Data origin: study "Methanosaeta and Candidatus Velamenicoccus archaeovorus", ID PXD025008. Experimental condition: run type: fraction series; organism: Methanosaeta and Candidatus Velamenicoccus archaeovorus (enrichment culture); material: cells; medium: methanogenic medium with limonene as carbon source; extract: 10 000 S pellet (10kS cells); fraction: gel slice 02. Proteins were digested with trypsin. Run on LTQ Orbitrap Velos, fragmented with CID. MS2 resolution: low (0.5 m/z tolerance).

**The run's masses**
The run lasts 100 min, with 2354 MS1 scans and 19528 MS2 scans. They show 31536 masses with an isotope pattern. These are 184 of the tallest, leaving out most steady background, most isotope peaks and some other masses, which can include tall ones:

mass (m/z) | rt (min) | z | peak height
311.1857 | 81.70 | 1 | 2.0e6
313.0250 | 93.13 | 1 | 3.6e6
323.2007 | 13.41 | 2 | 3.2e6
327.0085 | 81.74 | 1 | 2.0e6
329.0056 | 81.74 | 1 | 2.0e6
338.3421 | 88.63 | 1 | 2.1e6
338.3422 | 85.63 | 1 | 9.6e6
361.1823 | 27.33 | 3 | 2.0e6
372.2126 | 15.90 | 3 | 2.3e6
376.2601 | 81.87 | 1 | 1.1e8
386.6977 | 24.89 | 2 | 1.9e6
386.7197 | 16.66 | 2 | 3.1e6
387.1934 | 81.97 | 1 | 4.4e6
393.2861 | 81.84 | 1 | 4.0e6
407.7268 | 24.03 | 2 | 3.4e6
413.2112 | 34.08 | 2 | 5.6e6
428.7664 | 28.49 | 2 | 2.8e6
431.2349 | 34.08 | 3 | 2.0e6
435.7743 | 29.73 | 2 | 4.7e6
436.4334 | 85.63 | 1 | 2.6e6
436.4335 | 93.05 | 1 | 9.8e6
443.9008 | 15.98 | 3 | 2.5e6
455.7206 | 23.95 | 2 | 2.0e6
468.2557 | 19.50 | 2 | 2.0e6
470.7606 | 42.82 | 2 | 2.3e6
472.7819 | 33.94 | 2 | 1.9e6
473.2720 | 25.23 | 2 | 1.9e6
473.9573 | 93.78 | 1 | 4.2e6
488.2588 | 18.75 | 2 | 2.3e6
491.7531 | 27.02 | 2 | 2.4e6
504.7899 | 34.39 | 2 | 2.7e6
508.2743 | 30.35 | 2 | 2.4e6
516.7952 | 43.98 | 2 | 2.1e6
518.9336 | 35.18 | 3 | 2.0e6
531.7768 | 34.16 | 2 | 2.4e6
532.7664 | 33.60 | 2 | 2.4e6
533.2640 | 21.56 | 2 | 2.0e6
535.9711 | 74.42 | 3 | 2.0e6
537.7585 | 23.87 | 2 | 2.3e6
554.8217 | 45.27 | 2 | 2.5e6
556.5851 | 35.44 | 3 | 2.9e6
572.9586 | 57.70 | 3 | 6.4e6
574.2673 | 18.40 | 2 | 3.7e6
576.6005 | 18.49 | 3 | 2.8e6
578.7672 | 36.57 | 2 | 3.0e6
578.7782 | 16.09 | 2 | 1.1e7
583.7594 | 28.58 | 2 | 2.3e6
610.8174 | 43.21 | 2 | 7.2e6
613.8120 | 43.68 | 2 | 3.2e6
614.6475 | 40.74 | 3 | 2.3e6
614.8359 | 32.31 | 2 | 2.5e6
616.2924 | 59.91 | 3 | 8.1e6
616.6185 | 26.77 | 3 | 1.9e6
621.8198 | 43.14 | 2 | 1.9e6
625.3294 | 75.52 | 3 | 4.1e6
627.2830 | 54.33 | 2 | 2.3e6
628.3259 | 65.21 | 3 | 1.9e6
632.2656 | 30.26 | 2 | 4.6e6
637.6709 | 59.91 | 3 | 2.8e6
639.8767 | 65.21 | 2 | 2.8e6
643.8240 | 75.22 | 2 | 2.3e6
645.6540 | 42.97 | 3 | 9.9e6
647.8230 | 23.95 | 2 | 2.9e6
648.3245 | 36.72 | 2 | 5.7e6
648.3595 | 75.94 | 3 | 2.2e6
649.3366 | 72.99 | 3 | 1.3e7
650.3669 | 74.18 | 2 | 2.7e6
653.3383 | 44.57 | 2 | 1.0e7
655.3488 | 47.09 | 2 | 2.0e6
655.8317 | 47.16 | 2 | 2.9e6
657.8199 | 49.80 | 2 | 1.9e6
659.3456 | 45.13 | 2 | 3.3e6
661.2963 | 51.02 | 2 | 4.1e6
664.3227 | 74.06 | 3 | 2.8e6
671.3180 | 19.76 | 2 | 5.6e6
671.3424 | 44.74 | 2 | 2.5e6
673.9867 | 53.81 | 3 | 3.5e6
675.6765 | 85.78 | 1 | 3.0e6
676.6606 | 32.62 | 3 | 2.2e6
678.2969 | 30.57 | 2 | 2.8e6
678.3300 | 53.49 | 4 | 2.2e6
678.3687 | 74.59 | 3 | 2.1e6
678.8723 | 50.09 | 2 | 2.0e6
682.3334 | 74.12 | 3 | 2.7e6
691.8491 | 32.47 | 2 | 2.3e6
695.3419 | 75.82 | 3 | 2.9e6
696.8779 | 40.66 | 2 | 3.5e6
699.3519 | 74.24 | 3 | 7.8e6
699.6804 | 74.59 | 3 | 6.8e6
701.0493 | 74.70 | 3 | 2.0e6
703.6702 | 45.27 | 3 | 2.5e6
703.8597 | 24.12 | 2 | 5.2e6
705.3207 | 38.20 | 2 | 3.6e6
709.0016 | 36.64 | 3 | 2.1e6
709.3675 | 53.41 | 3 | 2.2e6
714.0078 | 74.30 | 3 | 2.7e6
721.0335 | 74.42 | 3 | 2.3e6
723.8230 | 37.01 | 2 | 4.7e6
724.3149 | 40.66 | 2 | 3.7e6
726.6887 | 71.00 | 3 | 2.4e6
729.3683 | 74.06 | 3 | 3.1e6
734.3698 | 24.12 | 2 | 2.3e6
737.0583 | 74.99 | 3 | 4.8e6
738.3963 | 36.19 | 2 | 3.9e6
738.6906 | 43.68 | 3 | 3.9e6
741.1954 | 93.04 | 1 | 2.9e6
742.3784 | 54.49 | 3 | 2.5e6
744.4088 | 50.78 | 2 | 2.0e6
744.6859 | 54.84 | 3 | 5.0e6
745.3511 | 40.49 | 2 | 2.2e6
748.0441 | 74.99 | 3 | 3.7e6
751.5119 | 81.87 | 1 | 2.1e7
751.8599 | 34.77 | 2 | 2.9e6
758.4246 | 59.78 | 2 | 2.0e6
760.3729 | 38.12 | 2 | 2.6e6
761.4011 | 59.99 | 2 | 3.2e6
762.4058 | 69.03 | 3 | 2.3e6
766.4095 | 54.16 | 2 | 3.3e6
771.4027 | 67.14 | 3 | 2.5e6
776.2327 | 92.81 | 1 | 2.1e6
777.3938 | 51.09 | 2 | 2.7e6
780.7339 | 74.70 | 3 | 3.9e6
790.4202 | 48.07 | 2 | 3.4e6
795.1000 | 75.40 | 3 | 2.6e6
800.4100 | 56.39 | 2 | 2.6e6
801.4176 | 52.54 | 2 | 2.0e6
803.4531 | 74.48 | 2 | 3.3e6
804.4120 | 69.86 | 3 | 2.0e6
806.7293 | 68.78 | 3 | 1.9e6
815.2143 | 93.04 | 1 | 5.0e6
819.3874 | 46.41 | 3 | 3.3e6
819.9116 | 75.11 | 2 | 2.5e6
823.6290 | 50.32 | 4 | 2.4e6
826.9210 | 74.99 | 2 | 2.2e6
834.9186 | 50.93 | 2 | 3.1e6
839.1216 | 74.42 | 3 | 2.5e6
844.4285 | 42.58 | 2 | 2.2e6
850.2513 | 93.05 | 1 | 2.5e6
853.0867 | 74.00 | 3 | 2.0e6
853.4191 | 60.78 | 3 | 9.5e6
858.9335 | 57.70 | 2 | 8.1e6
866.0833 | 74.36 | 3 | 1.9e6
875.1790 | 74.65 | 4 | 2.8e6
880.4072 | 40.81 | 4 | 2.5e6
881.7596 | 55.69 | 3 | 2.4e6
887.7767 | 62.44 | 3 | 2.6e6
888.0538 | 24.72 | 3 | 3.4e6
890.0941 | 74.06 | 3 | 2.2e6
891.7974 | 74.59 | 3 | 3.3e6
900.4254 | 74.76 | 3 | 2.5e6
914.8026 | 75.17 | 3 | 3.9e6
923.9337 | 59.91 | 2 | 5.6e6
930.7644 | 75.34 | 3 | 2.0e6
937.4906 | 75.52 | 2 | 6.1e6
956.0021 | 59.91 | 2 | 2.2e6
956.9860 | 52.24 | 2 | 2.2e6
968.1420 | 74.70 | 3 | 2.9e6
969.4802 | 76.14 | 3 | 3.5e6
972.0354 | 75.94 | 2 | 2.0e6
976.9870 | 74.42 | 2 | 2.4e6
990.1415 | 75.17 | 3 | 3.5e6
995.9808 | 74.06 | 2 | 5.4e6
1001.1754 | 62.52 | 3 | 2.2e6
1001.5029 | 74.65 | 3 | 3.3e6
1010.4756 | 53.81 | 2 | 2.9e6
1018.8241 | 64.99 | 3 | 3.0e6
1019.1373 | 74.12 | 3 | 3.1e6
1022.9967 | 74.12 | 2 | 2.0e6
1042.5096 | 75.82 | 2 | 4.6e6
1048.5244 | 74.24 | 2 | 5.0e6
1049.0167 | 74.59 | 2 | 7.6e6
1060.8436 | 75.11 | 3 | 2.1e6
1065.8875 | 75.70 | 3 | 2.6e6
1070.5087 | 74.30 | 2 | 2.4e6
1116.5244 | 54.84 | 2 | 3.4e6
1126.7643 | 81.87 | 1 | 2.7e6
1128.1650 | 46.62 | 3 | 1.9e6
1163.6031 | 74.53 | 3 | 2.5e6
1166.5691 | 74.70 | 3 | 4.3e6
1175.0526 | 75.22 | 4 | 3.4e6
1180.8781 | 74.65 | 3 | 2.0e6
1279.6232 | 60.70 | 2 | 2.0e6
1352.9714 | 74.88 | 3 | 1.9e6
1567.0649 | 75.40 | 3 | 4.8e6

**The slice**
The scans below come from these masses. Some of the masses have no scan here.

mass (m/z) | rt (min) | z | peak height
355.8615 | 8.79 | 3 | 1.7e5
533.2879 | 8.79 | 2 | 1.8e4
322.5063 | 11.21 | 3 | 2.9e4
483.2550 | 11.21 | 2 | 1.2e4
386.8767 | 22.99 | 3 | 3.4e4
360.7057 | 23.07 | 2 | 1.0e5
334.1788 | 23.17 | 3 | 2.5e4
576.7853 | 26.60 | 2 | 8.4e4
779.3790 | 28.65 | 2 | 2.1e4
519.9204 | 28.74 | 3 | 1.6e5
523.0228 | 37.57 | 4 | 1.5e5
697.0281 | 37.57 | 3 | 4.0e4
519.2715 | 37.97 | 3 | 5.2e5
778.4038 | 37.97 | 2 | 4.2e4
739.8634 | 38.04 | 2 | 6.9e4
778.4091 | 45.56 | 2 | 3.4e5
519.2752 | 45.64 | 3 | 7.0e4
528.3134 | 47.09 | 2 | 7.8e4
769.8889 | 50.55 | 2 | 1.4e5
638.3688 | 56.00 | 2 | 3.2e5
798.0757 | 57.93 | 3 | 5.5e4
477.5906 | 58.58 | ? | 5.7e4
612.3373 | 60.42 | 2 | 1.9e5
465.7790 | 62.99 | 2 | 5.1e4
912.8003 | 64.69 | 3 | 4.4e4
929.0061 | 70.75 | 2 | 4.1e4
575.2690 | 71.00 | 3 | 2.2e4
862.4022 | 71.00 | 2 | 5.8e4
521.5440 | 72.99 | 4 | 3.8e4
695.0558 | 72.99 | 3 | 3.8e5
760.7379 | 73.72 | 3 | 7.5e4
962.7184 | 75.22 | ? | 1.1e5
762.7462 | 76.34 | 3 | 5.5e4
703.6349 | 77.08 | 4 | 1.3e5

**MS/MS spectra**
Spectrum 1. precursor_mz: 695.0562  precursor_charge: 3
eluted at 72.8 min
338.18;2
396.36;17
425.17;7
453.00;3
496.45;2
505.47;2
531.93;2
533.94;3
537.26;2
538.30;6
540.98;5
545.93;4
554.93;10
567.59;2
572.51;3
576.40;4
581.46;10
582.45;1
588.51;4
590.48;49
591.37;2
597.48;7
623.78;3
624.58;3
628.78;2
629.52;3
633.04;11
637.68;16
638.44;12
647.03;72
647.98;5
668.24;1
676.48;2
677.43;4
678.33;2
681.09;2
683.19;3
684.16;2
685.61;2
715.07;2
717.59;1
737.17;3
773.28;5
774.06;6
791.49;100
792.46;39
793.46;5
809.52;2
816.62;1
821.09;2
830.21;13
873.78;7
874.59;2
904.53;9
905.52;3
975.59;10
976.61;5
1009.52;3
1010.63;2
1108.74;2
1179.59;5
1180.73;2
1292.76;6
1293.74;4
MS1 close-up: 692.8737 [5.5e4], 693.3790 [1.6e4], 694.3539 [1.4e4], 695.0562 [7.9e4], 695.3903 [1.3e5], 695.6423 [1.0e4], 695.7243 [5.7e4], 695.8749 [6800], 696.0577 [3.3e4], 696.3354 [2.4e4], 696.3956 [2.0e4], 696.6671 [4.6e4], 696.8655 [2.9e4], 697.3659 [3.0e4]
Proposed peptide: LGDHISVSSLVALPGVLSYR (99%)
Peak assignments: 791.49 y7, 647.03 b13++, 590.48 b12++, 792.46 y7 isotope, 396.36 y7++ or b8-H2O++, 830.21 b17++, 581.46 b12-H2O++, 975.59 y9, 554.93 b11++, 904.53 y8, 425.17 y3, 1292.76 b13, 538.30 y4, 1179.59 b12, 677.43 y6-NH3, 545.93 b11-H2O++, 1293.74 b13 isotope, 905.52 y8 isotope, 1009.52 b10, 496.45 b10-H2O++, 1180.73 b12 isotope, 678.33 y6-NH3 isotope, 1010.63 b10 isotope

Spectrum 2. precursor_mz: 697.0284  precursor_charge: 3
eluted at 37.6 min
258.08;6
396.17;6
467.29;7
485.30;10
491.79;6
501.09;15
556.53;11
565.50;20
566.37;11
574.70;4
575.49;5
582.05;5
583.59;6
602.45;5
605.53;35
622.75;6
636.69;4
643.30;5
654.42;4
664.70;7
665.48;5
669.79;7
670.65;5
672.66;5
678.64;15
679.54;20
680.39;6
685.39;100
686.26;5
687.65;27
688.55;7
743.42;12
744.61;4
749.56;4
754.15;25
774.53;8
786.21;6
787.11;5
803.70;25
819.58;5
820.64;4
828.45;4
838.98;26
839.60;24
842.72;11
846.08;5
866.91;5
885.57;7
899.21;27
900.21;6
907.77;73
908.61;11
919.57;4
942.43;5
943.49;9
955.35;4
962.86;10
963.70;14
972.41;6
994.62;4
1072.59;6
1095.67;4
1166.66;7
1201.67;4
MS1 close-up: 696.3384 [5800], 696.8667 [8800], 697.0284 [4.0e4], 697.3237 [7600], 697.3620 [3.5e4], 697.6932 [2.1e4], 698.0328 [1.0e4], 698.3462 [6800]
Proposed peptide: QFHAVYVDEEKNQLIQK (99%)
Peak assignments: 907.77 y15++, 605.53 y15+++, 838.98 y14++, 754.15 y12++, 803.70 y13++, 565.50 y9++, 501.09 y8++ or y4, 743.42 y6, 556.53 y9-H2O++, 467.29 b4-NH3, 396.17 b3-NH3, 622.75 y10++, 942.43 b8-H2O, 672.66 y11++, 828.45 b7-NH3, 744.61 y6 isotope

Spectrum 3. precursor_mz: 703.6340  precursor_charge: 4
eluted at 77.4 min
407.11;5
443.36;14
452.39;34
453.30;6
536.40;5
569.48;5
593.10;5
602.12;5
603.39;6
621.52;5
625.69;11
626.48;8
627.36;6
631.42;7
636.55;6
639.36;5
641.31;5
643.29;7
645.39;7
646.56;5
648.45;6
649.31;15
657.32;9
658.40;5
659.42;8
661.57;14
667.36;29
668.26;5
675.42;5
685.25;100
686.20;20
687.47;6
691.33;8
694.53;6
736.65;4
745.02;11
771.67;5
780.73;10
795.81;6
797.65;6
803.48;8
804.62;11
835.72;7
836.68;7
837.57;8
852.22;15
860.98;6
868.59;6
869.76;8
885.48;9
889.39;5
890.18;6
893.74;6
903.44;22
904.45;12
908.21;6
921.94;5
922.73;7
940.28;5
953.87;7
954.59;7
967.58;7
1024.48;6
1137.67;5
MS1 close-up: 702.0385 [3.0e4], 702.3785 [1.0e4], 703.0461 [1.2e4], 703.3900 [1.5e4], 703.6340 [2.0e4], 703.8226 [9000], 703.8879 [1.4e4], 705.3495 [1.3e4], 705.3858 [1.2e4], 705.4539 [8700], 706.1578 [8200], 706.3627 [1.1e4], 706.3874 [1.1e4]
Proposed peptide: RIILEENRGGLPVLNSDGTLAGM[+15.9949]ITR (45%); or something else (55%)
Peak assignments: 804.62 y23-H2O+++, 780.73 y15++ or b14++, 885.48 y18-H2O++, 837.57 y16++, 967.58 b18++, 868.59 b7, 1024.48 b8, 1137.67 y11, 536.40 y4

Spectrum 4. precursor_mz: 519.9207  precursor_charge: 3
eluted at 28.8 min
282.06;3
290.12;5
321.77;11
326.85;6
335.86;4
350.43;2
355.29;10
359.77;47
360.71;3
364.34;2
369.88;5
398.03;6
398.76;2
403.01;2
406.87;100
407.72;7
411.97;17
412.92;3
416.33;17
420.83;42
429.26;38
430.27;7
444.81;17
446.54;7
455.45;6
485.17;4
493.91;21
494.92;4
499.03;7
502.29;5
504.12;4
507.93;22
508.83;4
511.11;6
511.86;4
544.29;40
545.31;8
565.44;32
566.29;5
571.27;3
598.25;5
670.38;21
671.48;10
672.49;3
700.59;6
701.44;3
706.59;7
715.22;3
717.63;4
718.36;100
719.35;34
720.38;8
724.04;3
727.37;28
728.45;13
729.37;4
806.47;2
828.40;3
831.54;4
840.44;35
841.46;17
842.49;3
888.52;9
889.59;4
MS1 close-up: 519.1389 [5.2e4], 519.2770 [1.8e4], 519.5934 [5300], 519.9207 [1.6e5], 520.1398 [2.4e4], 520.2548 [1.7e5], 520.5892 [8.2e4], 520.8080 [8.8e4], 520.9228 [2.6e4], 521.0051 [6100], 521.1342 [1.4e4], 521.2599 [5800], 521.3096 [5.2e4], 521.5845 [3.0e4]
Proposed peptide: TGQHFVGIC[+71.0371]DPNAK (99%)
Peak assignments: 718.36 y6, 359.77 y6++, 420.83 b8++, 544.29 y5, 429.26 y4, 840.44 b8, 719.35 y6 isotope, 565.44 b10++, 727.37 b7, 507.93 b9++, 670.38 b6, 411.97 b8-H2O++, 416.33 y7++, 841.46 b8 isotope, 444.81 y8++, 728.45 b7 isotope, 671.48 b6 isotope, 355.29 b7-H2O++, 888.52 y8, 545.31 y5 isotope, 430.27 y4 isotope, 889.59 y8 isotope, 571.27 b5, 364.34 b7++

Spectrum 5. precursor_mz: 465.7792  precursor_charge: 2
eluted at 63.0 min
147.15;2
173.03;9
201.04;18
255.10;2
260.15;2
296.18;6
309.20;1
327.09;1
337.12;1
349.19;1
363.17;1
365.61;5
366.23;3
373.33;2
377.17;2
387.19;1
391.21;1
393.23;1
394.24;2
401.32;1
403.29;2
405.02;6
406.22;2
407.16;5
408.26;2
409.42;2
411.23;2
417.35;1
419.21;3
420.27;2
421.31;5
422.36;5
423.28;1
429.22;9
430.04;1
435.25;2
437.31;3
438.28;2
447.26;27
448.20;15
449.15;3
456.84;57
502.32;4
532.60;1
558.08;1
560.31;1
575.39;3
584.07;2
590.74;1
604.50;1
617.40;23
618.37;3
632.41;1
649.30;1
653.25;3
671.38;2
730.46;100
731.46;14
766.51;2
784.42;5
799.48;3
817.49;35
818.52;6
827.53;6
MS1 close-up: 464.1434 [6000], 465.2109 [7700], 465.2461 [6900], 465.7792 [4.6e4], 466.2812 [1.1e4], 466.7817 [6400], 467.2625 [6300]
Proposed peptide: LSLDELLK (99%)
Peak assignments: 730.46 y6, 456.84 prec-H2O++, 817.49 y7, 617.40 y5, 201.04 b2, 731.46 y6 isotope, 429.22 b4, 173.03 a2, 818.52 y7 isotope, 296.18 b3-H2O, 784.42 b7, 502.32 y4, 799.48 y7-H2O, 618.37 y5 isotope, 260.15 y2, 766.51 b7-H2O, 373.33 y3, 671.38 b6, 430.04 b4 isotope

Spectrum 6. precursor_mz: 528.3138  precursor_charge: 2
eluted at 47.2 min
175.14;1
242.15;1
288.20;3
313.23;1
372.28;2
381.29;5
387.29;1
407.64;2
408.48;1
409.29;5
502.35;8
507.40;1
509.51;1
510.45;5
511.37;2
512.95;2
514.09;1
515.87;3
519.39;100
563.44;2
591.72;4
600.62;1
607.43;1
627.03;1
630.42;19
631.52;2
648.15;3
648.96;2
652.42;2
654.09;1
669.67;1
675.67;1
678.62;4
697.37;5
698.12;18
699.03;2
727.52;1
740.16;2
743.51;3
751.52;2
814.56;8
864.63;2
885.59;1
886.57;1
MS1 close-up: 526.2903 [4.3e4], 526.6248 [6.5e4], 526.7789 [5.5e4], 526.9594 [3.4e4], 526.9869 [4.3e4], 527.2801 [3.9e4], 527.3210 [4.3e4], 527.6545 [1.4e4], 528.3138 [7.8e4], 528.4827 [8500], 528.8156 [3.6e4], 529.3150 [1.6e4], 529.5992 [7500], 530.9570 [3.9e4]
Proposed peptide: QLAIQDVIR (99%)
Peak assignments: 519.39 prec-H2O++, 630.42 y5, 502.35 y4, 814.56 y7, 409.29 b4-NH3, 743.51 y6, 288.20 y2, 751.52 b7-NH3, 372.28 y6++, 652.42 b6-NH3, 631.52 y5 isotope

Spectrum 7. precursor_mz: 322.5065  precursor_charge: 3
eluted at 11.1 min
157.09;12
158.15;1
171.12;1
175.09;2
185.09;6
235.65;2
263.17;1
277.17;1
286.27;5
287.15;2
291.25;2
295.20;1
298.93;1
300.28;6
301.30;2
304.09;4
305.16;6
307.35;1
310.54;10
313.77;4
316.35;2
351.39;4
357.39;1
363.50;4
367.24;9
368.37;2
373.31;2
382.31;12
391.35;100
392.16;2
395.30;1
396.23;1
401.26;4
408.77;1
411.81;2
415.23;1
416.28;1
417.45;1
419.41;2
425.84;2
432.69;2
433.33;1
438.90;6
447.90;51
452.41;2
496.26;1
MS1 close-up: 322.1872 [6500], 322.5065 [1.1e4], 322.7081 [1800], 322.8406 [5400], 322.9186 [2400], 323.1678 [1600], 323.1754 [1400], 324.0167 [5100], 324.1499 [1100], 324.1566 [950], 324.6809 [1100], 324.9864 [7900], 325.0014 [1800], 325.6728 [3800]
Proposed peptide: ALREEGYK (99%)
Peak assignments: 391.35 y6++, 447.90 y7++, 382.31 y6-H2O++, 157.09 a2, 367.24 y3, 185.09 b2, 300.28 b5++, 368.37 y3 isotope

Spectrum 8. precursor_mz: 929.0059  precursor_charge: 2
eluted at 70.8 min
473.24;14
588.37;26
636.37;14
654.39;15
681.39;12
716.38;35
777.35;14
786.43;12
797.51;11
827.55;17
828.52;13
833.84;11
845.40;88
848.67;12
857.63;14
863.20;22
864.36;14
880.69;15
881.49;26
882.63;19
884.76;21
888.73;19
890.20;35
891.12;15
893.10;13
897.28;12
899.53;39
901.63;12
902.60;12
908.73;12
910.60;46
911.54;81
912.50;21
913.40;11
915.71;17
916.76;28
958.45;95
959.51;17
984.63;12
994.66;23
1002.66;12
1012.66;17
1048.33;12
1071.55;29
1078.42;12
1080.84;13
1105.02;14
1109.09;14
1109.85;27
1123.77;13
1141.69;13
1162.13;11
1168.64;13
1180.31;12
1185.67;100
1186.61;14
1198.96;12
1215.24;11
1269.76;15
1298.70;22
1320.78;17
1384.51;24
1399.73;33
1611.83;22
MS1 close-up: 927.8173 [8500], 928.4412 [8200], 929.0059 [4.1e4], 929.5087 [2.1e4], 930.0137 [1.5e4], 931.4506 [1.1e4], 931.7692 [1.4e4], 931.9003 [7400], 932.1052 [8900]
Proposed peptide: TALTATLNILEQDNLAR (99%)
Peak assignments: 1185.67 y10, 958.45 y8, 845.40 y7, 899.53 b9, 716.38 y6, 1399.73 y12, 1071.55 y9, 881.49 b9-H2O, 588.37 y5, 994.66 b10-H2O, 1298.70 y11, 1611.83 b15, 1012.66 b10, 959.51 y8 isotope, 1269.76 b12, 654.39 b7-H2O, 473.24 y4, 1186.61 y10 isotope, 1141.69 b11, 984.63 a10, 786.43 b8

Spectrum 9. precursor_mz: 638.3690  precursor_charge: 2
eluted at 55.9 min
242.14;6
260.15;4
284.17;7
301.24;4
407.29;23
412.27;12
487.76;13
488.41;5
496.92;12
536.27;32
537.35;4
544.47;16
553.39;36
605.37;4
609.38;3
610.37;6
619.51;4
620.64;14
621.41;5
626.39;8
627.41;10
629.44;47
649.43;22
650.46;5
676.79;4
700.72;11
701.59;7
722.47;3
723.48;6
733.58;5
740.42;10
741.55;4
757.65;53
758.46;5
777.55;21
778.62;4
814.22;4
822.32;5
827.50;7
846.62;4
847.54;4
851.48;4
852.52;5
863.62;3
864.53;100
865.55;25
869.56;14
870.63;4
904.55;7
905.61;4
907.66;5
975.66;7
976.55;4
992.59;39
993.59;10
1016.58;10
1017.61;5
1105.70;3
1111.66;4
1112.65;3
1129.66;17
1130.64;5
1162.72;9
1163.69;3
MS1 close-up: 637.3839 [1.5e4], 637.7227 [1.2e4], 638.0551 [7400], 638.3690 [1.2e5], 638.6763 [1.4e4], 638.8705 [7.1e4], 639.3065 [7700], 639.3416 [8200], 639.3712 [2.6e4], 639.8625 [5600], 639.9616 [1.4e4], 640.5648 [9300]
Proposed peptide: LGLQSQIEFLK (99%)
Peak assignments: 864.53 y7, 629.44 prec-H2O++, 992.59 y8, 553.39 y9++, 536.27 y4, 865.55 y7 isotope, 407.29 y3, 649.43 y5, 777.55 y6, 1129.66 b10, 544.47 y9-H2O++, 869.56 b8, 487.76 y8-H2O++, 412.27 b4, 496.92 y8++, 740.42 b7, 993.59 y8 isotope, 1016.58 b9, 627.41 b6, 1162.72 y10, 284.17 b3, 242.14 y2-H2O, 610.37 b6-NH3, 723.48 b7-NH3, 1017.61 b9 isotope, 1130.64 b10 isotope, 852.52 b8-NH3, 650.46 y5 isotope, 778.62 y6 isotope, 260.15 y2, 1111.66 b10-H2O, 847.54 y7-NH3, 870.63 b8 isotope, 851.48 b8-H2O, 537.35 y4 isotope, 741.55 b7 isotope, 609.38 b6-H2O, 1105.70 y9, 722.47 b7-H2O, 1163.69 y10 isotope

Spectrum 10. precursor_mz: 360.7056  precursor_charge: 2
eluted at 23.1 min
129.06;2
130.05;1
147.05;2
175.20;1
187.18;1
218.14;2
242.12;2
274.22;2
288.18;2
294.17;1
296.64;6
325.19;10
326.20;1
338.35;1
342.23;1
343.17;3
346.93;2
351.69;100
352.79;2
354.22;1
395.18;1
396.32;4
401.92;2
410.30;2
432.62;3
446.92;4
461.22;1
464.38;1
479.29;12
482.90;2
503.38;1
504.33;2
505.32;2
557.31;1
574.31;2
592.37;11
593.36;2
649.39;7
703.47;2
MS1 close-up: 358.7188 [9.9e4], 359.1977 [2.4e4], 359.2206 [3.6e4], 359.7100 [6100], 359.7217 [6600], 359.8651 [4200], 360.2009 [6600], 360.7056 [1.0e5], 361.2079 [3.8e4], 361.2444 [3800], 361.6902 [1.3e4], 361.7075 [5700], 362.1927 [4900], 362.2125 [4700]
Proposed peptide: QGALGFK (99%)
Peak assignments: 351.69 prec-H2O++, 592.37 y6, 296.64 y6++, 129.06 y1-H2O, 147.05 y1, 593.36 y6 isotope

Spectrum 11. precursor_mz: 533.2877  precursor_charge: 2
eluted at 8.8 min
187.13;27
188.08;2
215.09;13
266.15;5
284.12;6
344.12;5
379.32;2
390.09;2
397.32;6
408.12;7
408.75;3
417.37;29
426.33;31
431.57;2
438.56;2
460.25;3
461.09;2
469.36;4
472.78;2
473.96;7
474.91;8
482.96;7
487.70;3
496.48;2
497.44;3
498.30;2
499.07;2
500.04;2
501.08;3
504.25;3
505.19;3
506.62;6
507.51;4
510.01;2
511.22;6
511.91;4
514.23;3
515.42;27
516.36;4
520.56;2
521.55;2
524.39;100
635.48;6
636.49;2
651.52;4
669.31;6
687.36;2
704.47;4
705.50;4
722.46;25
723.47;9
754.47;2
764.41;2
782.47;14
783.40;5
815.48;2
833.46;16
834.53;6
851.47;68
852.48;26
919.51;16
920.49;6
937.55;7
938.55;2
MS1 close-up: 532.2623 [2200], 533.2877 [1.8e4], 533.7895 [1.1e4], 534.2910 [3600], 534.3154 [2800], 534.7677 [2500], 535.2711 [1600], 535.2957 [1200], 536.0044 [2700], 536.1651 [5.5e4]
Proposed peptide: TIESTHIHK (99%)
Peak assignments: 524.39 prec-H2O++, 851.47 y7, 426.33 y7++, 417.37 y7-H2O++, 187.13 a2, 852.48 y7 isotope, 722.46 y6, 919.51 b8, 833.46 y7-H2O, 782.47 b7, 215.09 b2, 723.47 y6 isotope, 920.49 b8 isotope, 284.12 y2, 397.32 y3, 669.31 b6, 635.48 y5, 266.15 y2-H2O, 783.40 b7 isotope, 704.47 y6-H2O, 514.23 b5-H2O, 764.41 b7-H2O, 379.32 y3-H2O, 636.49 y5 isotope

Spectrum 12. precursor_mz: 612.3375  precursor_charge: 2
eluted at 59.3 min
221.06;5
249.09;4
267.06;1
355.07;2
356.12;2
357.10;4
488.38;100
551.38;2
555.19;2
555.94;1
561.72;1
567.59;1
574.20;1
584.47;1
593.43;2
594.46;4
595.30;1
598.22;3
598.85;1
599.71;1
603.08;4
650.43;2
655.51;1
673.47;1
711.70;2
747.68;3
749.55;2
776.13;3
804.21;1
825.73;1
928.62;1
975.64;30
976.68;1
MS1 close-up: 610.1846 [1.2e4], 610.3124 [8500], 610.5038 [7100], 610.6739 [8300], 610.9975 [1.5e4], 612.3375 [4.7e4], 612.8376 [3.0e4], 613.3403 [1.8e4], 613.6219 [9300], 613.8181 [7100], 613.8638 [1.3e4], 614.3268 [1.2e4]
Proposed peptide: TFPEVVTVFGK (99%)
Peak assignments: 488.38 y9++, 975.64 y9, 221.06 a2, 249.09 b2, 650.43 y6, 749.55 y7, 551.38 y5, 976.68 y9 isotope

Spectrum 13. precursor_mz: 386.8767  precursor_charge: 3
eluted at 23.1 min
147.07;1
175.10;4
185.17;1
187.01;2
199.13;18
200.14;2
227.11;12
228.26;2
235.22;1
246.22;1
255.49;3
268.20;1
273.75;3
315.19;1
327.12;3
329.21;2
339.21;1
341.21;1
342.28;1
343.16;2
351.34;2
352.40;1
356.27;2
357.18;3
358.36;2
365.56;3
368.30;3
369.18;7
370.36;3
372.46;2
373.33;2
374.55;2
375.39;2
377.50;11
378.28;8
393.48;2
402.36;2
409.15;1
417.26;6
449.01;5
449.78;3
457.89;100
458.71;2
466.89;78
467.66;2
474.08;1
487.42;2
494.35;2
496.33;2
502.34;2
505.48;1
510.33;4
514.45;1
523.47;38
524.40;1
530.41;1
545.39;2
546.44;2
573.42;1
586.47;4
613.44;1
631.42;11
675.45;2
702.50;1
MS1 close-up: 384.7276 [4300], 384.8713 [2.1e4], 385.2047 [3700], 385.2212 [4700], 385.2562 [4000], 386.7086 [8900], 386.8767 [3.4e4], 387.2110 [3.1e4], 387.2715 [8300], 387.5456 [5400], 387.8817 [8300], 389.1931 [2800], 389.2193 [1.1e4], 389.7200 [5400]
Proposed peptide: LIEQEYHVK (90%)
Peak assignments: 466.89 y7++, 523.47 y8++, 199.13 a2, 227.11 b2, 273.75 y4++, 402.36 y6++, 546.44 y4

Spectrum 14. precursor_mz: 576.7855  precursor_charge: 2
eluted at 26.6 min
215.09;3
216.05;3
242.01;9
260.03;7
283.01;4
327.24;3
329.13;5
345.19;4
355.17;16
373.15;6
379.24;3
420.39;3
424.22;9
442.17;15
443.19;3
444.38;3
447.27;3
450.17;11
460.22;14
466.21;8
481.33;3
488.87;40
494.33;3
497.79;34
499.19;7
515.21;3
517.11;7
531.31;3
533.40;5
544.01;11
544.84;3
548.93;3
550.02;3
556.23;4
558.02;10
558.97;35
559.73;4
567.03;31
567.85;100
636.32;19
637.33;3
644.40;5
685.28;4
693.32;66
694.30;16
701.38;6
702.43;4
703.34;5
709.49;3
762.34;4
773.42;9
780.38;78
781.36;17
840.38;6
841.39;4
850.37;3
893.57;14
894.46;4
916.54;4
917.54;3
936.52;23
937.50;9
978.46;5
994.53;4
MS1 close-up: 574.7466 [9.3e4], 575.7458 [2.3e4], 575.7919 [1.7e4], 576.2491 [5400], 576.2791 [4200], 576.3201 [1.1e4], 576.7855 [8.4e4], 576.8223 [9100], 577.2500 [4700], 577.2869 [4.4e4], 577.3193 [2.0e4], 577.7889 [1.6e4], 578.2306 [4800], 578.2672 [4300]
Proposed peptide: SATLSGGEFQR (99%)
Peak assignments: 567.85 prec-H2O++, 780.38 y7, 693.32 y6, 488.87 y9-H2O++, 497.79 y9++, 636.32 y5, 781.36 y7 isotope, 355.17 b4-H2O, 694.30 y6 isotope, 442.17 b5-H2O, 893.57 y8, 460.22 b5, 450.17 y3, 242.01 b3-H2O, 499.19 b6-H2O, 260.03 b3, 373.15 b4, 703.34 b8, 978.46 b10, 685.28 b8-H2O, 894.46 y8 isotope, 762.34 y7-H2O, 556.23 b7-H2O, 994.53 y9, 345.19 a4, 850.37 b9, 447.27 y8++, 637.33 y5 isotope, 443.19 b5-H2O isotope

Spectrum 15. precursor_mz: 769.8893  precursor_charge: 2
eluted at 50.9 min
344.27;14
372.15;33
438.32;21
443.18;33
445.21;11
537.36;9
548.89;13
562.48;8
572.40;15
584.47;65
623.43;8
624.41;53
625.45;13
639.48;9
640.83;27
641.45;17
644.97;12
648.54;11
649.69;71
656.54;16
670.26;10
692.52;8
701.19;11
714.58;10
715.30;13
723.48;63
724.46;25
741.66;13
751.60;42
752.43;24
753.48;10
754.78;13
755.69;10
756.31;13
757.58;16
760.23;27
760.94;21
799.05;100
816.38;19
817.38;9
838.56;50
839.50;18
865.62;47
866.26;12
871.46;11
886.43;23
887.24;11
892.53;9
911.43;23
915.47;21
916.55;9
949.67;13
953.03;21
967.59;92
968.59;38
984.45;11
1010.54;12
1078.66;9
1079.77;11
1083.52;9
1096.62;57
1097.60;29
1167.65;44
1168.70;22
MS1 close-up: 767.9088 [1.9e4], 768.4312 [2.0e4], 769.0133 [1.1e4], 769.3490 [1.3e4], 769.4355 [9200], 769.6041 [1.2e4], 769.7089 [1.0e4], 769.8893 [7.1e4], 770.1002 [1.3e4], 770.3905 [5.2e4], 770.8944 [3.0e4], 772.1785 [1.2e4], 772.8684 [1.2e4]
Proposed peptide: [-17.0265]-QFIAEEDVSVYKK (99%)
Peak assignments: 967.59 y8, 584.47 y10++, 723.48 y6, 1096.62 y9, 624.41 y5, 838.56 y7, 1167.65 y10, 968.59 y8 isotope, 372.15 b3, 443.18 b4, 1097.60 y9 isotope, 724.46 y6 isotope, 1168.70 y10 isotope, 760.94 prec-H2O++, 915.47 b8, 438.32 y3, 816.38 b7, 839.50 y7 isotope, 572.40 b5, 344.27 a3, 625.45 y5 isotope, 548.89 y9++, 984.45 b9-H2O, 714.58 y12++, 537.36 y4, 817.38 b7 isotope, 1083.52 b10-H2O, 916.55 b8 isotope

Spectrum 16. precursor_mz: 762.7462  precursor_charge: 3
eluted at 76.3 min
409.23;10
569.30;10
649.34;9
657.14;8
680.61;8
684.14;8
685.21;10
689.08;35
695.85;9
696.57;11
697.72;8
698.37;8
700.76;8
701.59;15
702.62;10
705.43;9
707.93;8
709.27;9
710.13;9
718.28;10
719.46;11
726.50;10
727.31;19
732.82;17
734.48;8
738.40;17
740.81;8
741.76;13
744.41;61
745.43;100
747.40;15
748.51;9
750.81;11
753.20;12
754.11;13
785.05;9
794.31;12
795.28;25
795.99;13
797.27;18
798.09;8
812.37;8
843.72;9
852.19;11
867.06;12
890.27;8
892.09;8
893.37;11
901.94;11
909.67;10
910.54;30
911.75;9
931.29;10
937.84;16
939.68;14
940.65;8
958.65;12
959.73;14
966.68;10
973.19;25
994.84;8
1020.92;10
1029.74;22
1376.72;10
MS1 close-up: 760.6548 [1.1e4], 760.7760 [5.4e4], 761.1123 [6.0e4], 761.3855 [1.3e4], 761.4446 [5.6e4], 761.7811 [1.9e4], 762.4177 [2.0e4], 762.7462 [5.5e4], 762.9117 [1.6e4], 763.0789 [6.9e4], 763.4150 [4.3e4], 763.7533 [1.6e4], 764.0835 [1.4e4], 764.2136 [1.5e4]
Proposed peptide: DLLAADVVIPSLDAVTQGVFDK (90%)
Peak assignments: 745.43 y14++, 689.08 y13++, 910.54 b9, 973.19 y19++, 795.28 y15++, 1029.74 y20++, 797.27 b8 or b16++, 937.84 y18++, 939.68 b19++, 794.31 y7, 893.37 y8, 901.94 y17++, 409.23 y3, 1376.72 y13, 890.27 b18++, 698.37 b7

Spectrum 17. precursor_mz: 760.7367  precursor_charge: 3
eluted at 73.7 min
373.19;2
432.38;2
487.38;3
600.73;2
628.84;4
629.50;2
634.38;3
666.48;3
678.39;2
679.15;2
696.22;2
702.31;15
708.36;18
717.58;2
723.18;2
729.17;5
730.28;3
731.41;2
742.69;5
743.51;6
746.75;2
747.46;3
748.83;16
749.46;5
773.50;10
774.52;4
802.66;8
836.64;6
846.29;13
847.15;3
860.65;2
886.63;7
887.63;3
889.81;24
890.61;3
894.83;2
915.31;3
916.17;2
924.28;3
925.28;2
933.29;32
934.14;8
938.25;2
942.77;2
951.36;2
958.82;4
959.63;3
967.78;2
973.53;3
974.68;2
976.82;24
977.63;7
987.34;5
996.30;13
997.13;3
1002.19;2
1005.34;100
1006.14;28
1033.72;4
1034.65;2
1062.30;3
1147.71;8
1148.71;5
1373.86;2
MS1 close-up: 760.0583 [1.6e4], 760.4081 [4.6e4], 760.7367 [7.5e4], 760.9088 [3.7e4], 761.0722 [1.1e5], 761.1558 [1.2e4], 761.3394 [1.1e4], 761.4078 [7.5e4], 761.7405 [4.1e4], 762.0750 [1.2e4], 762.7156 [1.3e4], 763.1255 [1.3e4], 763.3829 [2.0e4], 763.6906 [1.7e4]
Proposed peptide: TGIGSSSSFTVGLLHGLYAVTGR (99%)
Peak assignments: 1005.34 y20++, 933.29 y18++, 976.82 y19++, 889.81 y17++ or b18++, 708.36 y21+++, 702.31 y21-H2O+++, 996.30 y20-H2O++, 846.29 y16++, 802.66 y15++, 836.64 y8, 729.17 y14++, 628.84 y12++, 973.53 y9, 487.38 y9++, 666.48 y6, 678.39 y13++, 974.68 y9 isotope

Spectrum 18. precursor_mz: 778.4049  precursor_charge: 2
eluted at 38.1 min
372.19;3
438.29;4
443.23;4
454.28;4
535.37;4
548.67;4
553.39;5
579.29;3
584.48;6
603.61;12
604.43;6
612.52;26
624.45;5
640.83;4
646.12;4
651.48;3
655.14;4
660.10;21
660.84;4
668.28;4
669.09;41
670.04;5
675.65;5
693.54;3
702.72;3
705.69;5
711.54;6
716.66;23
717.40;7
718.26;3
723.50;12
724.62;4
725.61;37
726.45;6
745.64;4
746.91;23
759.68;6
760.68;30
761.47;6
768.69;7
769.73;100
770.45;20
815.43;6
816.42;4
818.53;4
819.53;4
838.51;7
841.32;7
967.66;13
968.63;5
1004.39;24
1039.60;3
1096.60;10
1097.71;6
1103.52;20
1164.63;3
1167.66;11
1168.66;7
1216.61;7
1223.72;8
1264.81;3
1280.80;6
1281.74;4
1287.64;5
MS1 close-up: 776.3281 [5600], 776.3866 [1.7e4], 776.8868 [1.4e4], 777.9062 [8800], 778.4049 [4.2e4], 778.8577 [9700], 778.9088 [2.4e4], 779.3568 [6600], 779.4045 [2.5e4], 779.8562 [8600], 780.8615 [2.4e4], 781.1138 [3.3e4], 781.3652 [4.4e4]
Compared with scan 15, this peptide measures about 17.03 Da heavier. Recurring here: scan 15's y3, y5, y6, y7, y8, y9 and y10.
Proposed peptide: QFIAEEDVSVYKK (99%)
Peak assignments: 769.73 prec-H2O++, 967.66 y8, 723.50 y6, 1167.66 y10, 1096.60 y9, 838.51 y7, 1168.66 y10 isotope, 815.43 b7-H2O, 1097.71 y9 isotope, 1280.80 y11, 624.45 y5, 968.63 y8 isotope, 438.29 y3, 724.62 y6 isotope, 443.23 b4-NH3, 372.19 b3-NH3

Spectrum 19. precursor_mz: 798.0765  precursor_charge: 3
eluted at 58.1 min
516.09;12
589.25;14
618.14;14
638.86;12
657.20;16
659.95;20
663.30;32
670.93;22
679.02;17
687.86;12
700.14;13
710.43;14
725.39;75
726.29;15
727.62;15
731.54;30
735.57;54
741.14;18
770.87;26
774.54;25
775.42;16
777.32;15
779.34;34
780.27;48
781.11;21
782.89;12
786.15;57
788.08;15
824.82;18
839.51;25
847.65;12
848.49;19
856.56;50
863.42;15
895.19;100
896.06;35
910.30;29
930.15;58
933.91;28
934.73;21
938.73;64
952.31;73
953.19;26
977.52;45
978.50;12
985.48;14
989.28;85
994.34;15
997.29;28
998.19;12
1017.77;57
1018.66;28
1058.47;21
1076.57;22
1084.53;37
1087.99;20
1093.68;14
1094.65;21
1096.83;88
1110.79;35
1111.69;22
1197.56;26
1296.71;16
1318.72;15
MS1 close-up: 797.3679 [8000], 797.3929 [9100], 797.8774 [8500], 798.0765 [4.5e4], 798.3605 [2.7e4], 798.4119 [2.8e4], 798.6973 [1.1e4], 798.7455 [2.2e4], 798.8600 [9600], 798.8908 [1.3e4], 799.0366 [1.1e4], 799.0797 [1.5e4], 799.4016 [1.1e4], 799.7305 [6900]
Proposed peptide: no reliable match

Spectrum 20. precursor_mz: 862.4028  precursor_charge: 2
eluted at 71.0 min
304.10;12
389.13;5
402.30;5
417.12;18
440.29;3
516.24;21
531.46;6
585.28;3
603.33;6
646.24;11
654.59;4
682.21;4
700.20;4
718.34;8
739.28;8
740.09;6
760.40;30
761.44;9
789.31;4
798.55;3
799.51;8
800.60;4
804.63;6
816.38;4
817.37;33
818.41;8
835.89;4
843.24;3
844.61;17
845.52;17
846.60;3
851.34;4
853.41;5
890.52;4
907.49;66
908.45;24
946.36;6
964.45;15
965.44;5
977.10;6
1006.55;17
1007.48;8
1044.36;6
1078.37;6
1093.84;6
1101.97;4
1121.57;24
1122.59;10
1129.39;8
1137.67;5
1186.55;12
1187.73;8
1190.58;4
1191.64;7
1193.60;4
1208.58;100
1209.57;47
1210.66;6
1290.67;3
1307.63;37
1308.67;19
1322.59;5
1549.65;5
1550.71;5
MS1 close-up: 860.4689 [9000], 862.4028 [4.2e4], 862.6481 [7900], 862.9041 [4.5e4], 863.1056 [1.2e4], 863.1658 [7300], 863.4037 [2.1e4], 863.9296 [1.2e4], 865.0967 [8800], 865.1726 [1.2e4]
Proposed peptide: DMGLVSDVFNDENLR (99%)
Peak assignments: 1208.58 y10, 907.49 y7, 1209.57 y10 isotope, 1307.63 y11, 817.37 b8, 760.40 y6, 908.45 y7 isotope, 1121.57 y9, 516.24 b5, 1308.67 y11 isotope, 417.12 b4, 1006.55 y8, 964.45 b9, 304.10 b3, 646.24 y5, 1122.59 y9 isotope, 761.44 y6 isotope, 818.41 b8 isotope, 739.28 y13++, 718.34 b7, 1007.48 y8 isotope, 799.51 b8-H2O, 603.33 b6, 946.36 b9-H2O, 1078.37 b10, 1549.65 b14, 965.44 b9 isotope, 402.30 y3, 853.41 prec-H2O++, 389.13 a4, 1322.59 b12, 1550.71 b14 isotope, 1193.60 b11, 800.60 b8-H2O isotope, 700.20 b7-H2O, 1190.58 y10-H2O, 585.28 b6-H2O, 1290.67 y11-NH3

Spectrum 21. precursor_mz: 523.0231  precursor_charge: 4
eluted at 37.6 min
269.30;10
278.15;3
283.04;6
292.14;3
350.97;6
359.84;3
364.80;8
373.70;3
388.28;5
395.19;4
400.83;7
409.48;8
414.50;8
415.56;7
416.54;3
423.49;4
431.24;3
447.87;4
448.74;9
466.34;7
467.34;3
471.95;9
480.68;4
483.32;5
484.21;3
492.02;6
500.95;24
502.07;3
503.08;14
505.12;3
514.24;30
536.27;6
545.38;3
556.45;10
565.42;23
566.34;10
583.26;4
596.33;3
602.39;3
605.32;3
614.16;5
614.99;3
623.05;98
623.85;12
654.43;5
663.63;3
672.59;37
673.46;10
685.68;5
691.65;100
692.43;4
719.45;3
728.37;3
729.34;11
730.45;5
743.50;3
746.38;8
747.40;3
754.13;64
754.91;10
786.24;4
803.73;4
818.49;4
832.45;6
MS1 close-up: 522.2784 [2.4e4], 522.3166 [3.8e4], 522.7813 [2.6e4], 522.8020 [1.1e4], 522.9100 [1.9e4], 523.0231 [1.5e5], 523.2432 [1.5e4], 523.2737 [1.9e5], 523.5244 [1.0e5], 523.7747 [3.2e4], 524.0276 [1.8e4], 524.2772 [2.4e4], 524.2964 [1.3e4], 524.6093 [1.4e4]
Same neutral mass as scan 2, in a different charge state and at about the same time. Recurring here: that scan's y6, y9++, y10++, y11++ and y12++.
Proposed peptide: QFHAVYVDEEKNQLIQK (99%)
Peak assignments: 623.05 y10++, 754.13 y12++, 672.59 y11++, 500.95 y8++, 565.42 y9++, 503.08 y12+++, 729.34 b6-NH3, 556.45 y9-H2O++, 448.74 y11+++, 471.95 b8-H2O++, 746.38 b6, 730.45 b6-NH3 isotope, 388.28 y3, 583.26 b5, 747.40 b6 isotope, 743.50 y6

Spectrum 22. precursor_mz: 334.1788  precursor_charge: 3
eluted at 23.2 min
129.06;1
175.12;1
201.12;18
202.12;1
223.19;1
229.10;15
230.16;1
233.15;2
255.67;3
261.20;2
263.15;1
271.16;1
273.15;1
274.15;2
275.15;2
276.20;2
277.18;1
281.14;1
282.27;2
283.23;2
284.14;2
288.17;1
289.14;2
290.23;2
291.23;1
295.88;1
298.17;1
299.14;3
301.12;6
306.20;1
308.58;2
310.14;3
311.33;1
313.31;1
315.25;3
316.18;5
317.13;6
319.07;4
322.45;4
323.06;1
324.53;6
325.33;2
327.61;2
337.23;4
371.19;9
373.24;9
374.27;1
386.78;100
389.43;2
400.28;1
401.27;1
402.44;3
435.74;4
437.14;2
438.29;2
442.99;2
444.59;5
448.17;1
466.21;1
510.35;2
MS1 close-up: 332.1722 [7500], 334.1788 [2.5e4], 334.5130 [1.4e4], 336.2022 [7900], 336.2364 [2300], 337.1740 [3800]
Proposed peptide: DLVYHPTR (99%)
Peak assignments: 386.78 y6++, 201.12 a2, 229.10 b2, 373.24 y3, 337.23 y5++, 255.67 y4++, 510.35 y4, 374.27 y3 isotope

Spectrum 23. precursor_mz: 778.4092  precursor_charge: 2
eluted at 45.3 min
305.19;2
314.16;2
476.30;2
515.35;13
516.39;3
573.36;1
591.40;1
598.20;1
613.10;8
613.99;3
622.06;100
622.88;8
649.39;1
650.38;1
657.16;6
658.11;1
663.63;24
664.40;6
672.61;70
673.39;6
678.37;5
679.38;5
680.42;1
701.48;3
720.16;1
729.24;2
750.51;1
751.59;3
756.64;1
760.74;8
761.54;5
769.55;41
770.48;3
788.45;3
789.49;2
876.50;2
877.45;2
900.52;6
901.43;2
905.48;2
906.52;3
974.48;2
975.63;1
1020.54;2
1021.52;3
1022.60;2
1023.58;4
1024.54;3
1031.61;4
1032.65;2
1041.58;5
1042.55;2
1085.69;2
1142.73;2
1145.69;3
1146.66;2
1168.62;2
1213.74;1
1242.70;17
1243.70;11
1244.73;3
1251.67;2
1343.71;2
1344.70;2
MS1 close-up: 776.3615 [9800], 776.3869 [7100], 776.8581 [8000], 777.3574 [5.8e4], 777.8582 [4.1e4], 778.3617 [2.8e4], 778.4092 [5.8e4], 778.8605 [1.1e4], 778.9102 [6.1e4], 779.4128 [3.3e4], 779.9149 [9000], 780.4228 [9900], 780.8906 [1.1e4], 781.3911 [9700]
Proposed peptide: VLTPNGGESWPIGTK (99%)
Peak assignments: 622.06 y12++, 672.61 y13++, 769.55 prec-H2O++, 663.63 y13-H2O++, 1242.70 y12, 515.35 y5, 1243.70 y12 isotope, 900.52 y8-NH3, 1041.58 b10, 1031.61 y10, 1023.58 b10-H2O, 701.48 y6, 1145.69 y11, 788.45 y7, 314.16 b3, 1032.65 y10 isotope, 1042.55 b10 isotope, 1343.71 y13, 974.48 y9, 1344.70 y13 isotope, 1251.67 b12, 901.43 y8-NH3 isotope, 1146.66 y11 isotope, 789.49 y7 isotope, 975.63 y9 isotope

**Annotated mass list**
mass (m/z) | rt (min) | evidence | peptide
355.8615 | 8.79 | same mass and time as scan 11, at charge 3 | TIESTHIHK
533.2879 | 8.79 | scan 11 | TIESTHIHK
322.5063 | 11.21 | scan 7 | ALREEGYK
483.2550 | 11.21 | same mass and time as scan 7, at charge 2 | ALREEGYK
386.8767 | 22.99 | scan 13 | LIEQEYHVK
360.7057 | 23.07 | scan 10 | QGALGFK
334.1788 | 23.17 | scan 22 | DLVYHPTR
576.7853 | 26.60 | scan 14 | SATLSGGEFQR
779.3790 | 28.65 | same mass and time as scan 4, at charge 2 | TGQHFVGIC[+71.0371]DPNAK
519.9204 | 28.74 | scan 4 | TGQHFVGIC[+71.0371]DPNAK
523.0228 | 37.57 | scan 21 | QFHAVYVDEEKNQLIQK
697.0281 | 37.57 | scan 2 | QFHAVYVDEEKNQLIQK
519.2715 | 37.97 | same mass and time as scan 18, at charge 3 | QFIAEEDVSVYKK
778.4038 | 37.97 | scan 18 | QFIAEEDVSVYKK
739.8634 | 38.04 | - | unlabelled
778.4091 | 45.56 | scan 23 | VLTPNGGESWPIGTK
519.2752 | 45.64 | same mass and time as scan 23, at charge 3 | VLTPNGGESWPIGTK
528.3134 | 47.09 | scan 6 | QLAIQDVIR
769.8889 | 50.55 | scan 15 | [-17.0265]-QFIAEEDVSVYKK
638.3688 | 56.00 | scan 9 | LGLQSQIEFLK
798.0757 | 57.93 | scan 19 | unlabelled
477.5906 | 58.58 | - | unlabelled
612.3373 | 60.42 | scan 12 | TFPEVVTVFGK
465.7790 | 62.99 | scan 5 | LSLDELLK
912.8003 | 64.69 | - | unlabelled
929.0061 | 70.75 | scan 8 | TALTATLNILEQDNLAR
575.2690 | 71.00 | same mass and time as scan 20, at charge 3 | DMGLVSDVFNDENLR
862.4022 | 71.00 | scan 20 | DMGLVSDVFNDENLR
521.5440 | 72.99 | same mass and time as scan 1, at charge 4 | LGDHISVSSLVALPGVLSYR
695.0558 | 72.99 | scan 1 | LGDHISVSSLVALPGVLSYR
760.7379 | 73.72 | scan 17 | TGIGSSSSFTVGLLHGLYAVTGR
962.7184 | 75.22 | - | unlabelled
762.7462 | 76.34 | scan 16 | DLLAADVVIPSLDAVTQGVFDK
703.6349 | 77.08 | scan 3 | RIILEENRGGLPVLNSDGTLAGM[+15.9949]ITR (only a guess)